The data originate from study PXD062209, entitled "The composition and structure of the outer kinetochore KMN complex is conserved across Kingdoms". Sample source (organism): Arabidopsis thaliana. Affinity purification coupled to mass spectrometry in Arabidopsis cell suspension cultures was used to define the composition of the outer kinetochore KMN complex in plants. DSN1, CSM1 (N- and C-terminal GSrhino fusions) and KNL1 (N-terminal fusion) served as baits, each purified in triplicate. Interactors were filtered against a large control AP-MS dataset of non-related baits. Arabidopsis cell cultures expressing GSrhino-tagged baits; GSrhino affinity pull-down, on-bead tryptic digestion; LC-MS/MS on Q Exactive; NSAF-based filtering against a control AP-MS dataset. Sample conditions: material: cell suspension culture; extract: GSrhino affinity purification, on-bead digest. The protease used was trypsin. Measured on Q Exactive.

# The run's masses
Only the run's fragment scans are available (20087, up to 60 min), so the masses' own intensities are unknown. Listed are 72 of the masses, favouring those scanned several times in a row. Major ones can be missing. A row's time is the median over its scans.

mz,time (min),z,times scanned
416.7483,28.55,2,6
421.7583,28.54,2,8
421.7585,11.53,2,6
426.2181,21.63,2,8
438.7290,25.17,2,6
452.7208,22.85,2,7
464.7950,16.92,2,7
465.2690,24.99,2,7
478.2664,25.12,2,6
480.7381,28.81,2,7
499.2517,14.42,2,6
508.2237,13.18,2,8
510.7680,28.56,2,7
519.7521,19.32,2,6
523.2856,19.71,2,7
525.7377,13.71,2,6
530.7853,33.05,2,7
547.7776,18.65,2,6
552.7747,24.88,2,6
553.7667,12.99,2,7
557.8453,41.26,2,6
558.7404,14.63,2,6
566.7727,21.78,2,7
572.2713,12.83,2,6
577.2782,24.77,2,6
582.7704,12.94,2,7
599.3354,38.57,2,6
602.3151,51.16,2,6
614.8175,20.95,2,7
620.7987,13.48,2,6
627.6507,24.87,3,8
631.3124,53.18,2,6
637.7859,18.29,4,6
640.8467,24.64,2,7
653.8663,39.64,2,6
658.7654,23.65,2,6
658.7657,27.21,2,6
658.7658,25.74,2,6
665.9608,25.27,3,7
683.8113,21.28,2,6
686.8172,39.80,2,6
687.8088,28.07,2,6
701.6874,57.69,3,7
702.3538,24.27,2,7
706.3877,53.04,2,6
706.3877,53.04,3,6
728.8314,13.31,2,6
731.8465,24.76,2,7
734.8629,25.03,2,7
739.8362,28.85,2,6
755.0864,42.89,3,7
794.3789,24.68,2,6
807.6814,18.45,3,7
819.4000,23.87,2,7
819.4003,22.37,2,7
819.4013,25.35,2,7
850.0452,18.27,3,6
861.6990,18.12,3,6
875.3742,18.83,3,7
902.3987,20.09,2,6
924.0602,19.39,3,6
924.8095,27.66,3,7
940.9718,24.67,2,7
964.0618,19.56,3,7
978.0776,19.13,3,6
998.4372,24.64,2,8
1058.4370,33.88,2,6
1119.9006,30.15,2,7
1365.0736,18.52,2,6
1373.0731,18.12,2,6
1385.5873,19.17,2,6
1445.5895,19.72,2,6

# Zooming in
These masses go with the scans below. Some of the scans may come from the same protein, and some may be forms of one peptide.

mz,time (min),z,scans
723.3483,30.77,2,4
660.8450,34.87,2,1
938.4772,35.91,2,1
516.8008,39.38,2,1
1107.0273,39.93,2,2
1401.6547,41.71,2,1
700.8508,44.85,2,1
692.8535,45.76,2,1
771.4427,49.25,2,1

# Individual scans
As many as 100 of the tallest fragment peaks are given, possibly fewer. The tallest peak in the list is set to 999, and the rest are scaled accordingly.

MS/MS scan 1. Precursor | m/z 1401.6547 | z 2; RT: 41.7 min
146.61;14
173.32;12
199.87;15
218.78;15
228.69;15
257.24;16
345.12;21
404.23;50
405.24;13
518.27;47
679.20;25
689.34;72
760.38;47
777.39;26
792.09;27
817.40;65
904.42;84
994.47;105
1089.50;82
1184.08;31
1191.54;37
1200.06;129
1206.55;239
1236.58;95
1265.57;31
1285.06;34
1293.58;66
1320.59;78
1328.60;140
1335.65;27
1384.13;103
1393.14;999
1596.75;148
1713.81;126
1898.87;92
Candidates, best first: {"SGPYGQTFRPDNFVFGQSGAGNNWAK": "99%"}
Protein: Tubulin beta-3 chain (TUBB3, Q9ASR0)
Peak annotations:
mz,ion
404.23,y3
518.27,y4
689.34,y6
760.38,y7
817.40,y8
904.42,y9
994.47,b9
1089.50,y11
1191.54,b23-NH3++
1200.06,b23++
1206.55,b11
1236.58,y12
1320.59,b12
1328.60,b25++
1335.65,y13
1393.14,prec-NH3++
1596.75,y15
1713.81,b15
1898.87,b17

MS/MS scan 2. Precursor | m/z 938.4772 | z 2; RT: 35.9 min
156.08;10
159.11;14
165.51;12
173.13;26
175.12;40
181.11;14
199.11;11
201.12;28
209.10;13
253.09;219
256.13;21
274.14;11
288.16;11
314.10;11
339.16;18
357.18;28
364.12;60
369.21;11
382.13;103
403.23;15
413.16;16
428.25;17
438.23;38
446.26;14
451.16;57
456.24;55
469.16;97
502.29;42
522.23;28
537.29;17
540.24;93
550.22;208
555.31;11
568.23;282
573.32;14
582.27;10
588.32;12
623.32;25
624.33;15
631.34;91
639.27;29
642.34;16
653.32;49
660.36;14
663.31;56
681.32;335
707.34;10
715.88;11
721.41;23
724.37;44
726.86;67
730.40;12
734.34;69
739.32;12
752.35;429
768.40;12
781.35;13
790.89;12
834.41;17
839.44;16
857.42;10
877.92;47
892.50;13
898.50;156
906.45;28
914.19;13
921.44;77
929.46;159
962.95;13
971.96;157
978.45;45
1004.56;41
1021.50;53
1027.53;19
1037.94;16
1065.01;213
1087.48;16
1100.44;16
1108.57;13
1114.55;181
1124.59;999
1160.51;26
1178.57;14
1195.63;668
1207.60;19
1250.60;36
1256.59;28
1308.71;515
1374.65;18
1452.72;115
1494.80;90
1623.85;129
Candidates, best first: {"HDESVIAPEPAVEVVER": "99%"}
Protein: Reticulon-like protein B1 (RTNLB1, Q9SUR3)
Peak annotations:
mz,ion
175.12,y1
253.09,b2
364.12,b3-H2O
382.13,b3
403.23,y3
451.16,b4-H2O
469.16,b4
502.29,y4
540.24,a5
550.22,b5-H2O
568.23,b5
631.34,y5
653.32,a6
663.31,b6-H2O
681.32,b6
730.40,y6
734.34,b7-H2O
752.35,b7
898.50,y8
929.46,prec-H2O++
978.45,b9
1027.53,y9
1124.59,y10
1195.63,y11
1308.71,y12
1374.65,b13
1494.80,y14
1623.85,y15

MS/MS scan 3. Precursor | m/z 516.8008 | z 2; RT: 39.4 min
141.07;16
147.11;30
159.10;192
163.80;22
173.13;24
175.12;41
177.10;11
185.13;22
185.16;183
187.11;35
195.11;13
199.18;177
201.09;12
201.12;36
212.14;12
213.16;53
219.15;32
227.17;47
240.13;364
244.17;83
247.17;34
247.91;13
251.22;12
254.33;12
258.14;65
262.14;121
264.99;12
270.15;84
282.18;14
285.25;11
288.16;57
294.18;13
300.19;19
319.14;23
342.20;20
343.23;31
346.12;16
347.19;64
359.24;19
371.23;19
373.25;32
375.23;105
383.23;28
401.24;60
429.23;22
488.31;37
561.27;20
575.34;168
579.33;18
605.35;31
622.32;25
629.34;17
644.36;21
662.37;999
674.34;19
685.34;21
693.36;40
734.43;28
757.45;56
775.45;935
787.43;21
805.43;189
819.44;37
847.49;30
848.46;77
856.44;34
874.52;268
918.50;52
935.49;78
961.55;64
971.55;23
Candidates, best first: {"ASVISSLLDK": "99%"}
Protein: Desiccation-related protein At2g46140 (At2g46140, O82355)
Peak annotations:
mz,ion
141.07,b2-H2O
147.11,y1
173.13,IS-CO internal
185.16,VI-CO internal
187.11,SV internal
199.18,LL-CO internal
201.12,IS internal
213.16,VI internal
227.17,LL internal
240.13,b3-H2O
258.14,b3
262.14,y2
270.15,ISS-H2O internal
282.18,SVI-H2O internal
288.16,ISS internal
300.19,SVI internal
342.20,LLD internal
343.23,a4
371.23,b4
375.23,y3
401.24,ISSL internal
429.23,SLLD internal
488.31,y4
575.34,y5
644.36,y6-H2O
662.37,y6
757.45,y7-H2O
775.45,y7
874.52,y8
961.55,y9

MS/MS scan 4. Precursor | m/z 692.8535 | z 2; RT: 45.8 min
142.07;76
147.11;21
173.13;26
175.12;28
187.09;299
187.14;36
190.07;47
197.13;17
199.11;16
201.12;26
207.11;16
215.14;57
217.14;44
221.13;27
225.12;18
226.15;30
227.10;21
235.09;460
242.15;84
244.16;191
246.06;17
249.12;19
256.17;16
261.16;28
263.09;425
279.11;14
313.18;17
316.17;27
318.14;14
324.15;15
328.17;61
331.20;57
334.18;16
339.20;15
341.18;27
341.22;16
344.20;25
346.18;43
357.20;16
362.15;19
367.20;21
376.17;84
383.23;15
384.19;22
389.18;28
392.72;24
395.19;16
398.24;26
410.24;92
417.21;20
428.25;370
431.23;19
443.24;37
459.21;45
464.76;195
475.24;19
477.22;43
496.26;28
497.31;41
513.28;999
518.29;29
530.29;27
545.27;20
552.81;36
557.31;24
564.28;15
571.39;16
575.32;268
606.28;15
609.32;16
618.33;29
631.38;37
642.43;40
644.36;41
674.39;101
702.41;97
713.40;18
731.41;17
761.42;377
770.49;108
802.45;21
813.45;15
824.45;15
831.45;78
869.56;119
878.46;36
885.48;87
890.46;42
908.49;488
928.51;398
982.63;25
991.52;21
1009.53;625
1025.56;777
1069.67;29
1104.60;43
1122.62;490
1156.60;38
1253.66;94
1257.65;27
Candidates, best first: {"MMLTFSVFPSPK": "99%"}
Protein: Tubulin beta-3 chain (TUBB3, Q9ASR0) (or a close relative)
Peak annotations:
mz,ion
147.11,y1
187.14,LT-CO internal
197.13,LT-H2O internal
215.14,LT internal
221.13,TF-CO internal
226.15,y2-H2O
235.09,a2
244.16,y2
249.12,TF internal
263.09,b2
313.18,y3-H2O
316.17,FSV-H2O internal
328.17,MLT-H2O internal
331.20,y3
334.18,FSV internal
344.20,VFP internal
346.18,MLT internal
376.17,b3
410.24,y4-H2O
428.25,y4
431.23,SVFP internal
459.21,b4-H2O
477.22,b4
496.26,y9-H2O++
552.81,y10-H2O++
557.31,y5-H2O
575.32,y5
606.28,b5-H2O
618.33,y11-H2O++
674.39,y6
761.42,y7
908.49,y8
991.52,y9-H2O
1009.53,y9
1104.60,y10-H2O
1122.62,y10
1253.66,y11

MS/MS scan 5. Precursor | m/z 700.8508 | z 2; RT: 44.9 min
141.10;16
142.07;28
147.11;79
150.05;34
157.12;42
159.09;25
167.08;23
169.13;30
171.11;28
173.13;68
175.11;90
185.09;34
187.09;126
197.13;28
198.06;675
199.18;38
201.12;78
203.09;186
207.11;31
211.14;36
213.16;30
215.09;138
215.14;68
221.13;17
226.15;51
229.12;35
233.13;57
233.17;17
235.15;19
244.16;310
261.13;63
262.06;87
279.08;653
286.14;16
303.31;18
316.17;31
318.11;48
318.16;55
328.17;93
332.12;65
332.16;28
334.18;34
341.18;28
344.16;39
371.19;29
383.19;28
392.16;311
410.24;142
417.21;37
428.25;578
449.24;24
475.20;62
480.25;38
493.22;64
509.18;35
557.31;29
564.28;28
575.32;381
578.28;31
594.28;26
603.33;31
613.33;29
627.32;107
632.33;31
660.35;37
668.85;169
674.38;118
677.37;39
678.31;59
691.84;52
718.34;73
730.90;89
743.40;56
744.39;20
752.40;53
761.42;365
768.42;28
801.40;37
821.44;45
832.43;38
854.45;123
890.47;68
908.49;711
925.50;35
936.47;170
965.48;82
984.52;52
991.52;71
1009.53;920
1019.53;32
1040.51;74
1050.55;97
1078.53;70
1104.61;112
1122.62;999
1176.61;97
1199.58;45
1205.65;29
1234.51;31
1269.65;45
Compared with scan 4, the neutral mass is about 15.99 Da heavier. The peaks in common include that scan's y2, y4, y5, y6, y7, y8, y9 and y10. Moved by the same mass: scan 4's b2 to 279.08, b3 to 392.16, b4 to 493.22, y11 to 1269.65.
Candidates, best first: {"MM[Oxidation]LTFSVFPSPK": "90%", "M[Oxidation]MLTFSVFPSPK": "5%"}
Same sequence; the site is what is uncertain.
Protein: Tubulin beta-3 chain (TUBB3, Q9ASR0) (or a close relative)
Peak annotations for the first candidate:
mz,ion
147.11,y1
167.08,PS-H2O internal
185.09,PS internal
197.13,LT-H2O internal
215.09,b2-CH4SO
215.14,LT internal
226.15,y2-H2O
233.13,M[Oxidation]L-CO internal
244.16,y2
261.13,M[Oxidation]L internal
279.08,b2
316.17,FSV-H2O internal
328.17,b3-CH4SO
332.16,FPS internal
334.18,FSV internal
392.16,b3
410.24,y4-H2O
428.25,y4
449.24,LTFS internal
475.20,b4-H2O
493.22,b4
557.31,y5-H2O
575.32,y5
668.85,prec-CH4SO++
674.38,y6
691.84,prec-H2O++
743.40,y7-H2O
744.39,y7-NH3
761.42,y7
890.47,y8-H2O
908.49,y8
991.52,y9-H2O
1009.53,y9
1104.61,y10-H2O
1122.62,y10
1205.65,y11-CH4SO
1269.65,y11

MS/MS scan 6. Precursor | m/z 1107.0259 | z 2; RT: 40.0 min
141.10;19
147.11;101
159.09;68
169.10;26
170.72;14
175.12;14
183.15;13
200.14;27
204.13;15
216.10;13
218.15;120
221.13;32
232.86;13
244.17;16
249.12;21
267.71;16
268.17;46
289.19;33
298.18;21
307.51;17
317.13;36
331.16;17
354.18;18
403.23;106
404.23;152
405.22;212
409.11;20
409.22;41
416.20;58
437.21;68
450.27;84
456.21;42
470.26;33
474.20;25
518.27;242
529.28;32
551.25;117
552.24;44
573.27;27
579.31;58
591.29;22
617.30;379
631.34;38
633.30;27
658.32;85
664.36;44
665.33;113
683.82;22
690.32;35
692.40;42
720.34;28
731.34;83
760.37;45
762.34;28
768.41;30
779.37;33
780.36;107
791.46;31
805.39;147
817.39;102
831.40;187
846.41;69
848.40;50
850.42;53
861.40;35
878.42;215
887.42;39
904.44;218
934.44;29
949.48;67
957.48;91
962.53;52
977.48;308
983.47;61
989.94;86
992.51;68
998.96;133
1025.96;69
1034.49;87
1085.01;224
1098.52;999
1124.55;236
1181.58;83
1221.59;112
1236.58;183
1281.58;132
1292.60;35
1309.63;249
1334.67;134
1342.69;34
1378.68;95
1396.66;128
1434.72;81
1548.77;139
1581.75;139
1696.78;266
Against scan 1, the neutral mass is about 589.26 Da lighter. Shared peaks include scan 1's y3, y4, y7, y8, y9 and y12. Shifted by that mass: that scan's b9 to 405.22 (b3 here), b11 to 617.30 (b5 here), b12 to 731.34 (b6 here), b15 to 1124.55 (b9 here), b17 to 1309.63 (b11 here).
Candidates, best first: {"TFRPDNFVFGQSGAGNNWAK": "99%"}
Protein: Tubulin beta-3 chain (TUBB3, Q9ASR0)
Peak annotations:
mz,ion
147.11,y1
159.09,imm(W)
200.14,y2-H2O
216.10,QS internal
218.15,y2
221.13,a2
249.12,b2
404.23,y3
405.22,b3
474.20,PDNF internal
518.27,y4
591.29,b10++
617.30,b5
690.32,b12-NH3++
720.34,PDNFVF internal
731.34,b6
760.37,y7
817.39,y8
848.40,b16++
850.42,a7
861.40,b7-NH3
878.42,b7
887.42,y9-NH3
904.44,y9
977.48,b8
989.94,b18-NH3++
1098.52,prec-NH3++
1124.55,b9
1181.58,b10
1236.58,y12
1292.60,b11-NH3
1309.63,b11
1378.68,b12-H2O
1396.66,b12
1581.75,b15

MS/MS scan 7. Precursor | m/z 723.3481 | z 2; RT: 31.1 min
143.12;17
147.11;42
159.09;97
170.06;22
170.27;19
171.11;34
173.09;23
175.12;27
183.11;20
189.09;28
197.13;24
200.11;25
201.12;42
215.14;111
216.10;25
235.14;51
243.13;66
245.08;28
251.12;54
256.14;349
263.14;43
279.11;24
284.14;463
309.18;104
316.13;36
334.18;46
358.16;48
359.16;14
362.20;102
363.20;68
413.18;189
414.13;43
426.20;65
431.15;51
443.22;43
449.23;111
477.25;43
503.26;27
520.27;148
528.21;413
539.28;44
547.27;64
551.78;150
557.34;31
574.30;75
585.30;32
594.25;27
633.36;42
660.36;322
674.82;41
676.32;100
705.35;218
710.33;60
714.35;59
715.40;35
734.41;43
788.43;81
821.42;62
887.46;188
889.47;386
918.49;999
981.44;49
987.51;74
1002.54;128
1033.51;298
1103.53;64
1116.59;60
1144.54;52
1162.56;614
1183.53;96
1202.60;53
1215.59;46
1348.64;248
Candidates, best first: no confident match
Seems to contain ions of: LGASNITQPSLSTR [z=2] - b2 171.11, y1 175.12, y3 363.20, b5 443.22, y6 660.36, y7 788.43, y8 889.47

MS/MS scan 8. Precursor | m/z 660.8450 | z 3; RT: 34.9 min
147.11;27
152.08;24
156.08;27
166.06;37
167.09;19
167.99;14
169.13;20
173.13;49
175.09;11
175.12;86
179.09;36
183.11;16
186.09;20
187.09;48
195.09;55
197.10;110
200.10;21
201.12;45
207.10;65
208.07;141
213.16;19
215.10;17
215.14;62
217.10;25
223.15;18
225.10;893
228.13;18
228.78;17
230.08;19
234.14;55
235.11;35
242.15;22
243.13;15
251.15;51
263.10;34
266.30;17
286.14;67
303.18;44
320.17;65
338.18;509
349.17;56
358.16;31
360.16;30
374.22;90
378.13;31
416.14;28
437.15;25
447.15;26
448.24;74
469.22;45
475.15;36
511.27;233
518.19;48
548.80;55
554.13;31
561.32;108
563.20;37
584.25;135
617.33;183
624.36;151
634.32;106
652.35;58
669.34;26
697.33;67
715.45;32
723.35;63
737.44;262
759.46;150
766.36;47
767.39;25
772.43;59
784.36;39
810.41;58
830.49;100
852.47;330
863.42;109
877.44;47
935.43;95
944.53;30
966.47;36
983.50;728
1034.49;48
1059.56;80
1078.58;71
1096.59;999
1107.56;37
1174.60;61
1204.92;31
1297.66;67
Candidates, best first: no reliable match
Seems to contain ions of: SHLMDLLHAQR [z=2] - y1 175.12, b2 225.10, y2 303.18, b3 338.18, b4 469.22, y4 511.27, b5 584.25, y5 624.36, b6 697.33, y6 737.44, y7 852.47, y8 983.50, y9 1096.59

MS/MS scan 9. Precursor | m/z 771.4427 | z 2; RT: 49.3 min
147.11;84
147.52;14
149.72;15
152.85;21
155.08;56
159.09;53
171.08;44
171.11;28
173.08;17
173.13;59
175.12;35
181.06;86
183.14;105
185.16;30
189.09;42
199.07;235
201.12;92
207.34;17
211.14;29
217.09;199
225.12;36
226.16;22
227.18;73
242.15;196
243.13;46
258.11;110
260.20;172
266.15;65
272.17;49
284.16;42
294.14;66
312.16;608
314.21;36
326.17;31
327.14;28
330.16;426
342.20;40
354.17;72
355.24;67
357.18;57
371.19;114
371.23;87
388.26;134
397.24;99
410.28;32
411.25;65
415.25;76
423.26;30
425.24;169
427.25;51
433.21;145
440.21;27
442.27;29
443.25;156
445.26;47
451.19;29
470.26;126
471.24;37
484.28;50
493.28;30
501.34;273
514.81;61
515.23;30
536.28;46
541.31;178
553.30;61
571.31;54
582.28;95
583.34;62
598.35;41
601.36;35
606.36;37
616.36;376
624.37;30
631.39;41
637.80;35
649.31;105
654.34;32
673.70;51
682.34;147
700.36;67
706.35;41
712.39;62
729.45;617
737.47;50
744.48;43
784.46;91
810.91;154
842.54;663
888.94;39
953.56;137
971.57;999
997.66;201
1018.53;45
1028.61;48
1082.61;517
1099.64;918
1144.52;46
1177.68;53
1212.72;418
Candidates, best first: none found

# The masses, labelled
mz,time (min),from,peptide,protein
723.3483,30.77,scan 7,unknown,-
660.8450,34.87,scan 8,unknown,-
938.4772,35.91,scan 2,HDESVIAPEPAVEVVER,RTNLB1
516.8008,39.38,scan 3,ASVISSLLDK,At2g46140
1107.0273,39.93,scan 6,TFRPDNFVFGQSGAGNNWAK,TUBB3
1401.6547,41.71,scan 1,SGPYGQTFRPDNFVFGQSGAGNNWAK,TUBB3
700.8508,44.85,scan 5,MM[Oxidation]LTFSVFPSPK (site uncertain),TUBB3 (or a close relative)
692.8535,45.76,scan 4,MMLTFSVFPSPK,TUBB3 (or a close relative)
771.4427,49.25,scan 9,unknown,-

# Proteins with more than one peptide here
- Scans 1, 4, 5 and 6: 3 peptides of Tubulin beta-3 chain (TUBB3, Q9ASR0). These scans cover residues 78-103 and 163-174 of its 450 residues. 1 of the peptides could also come from a close relative.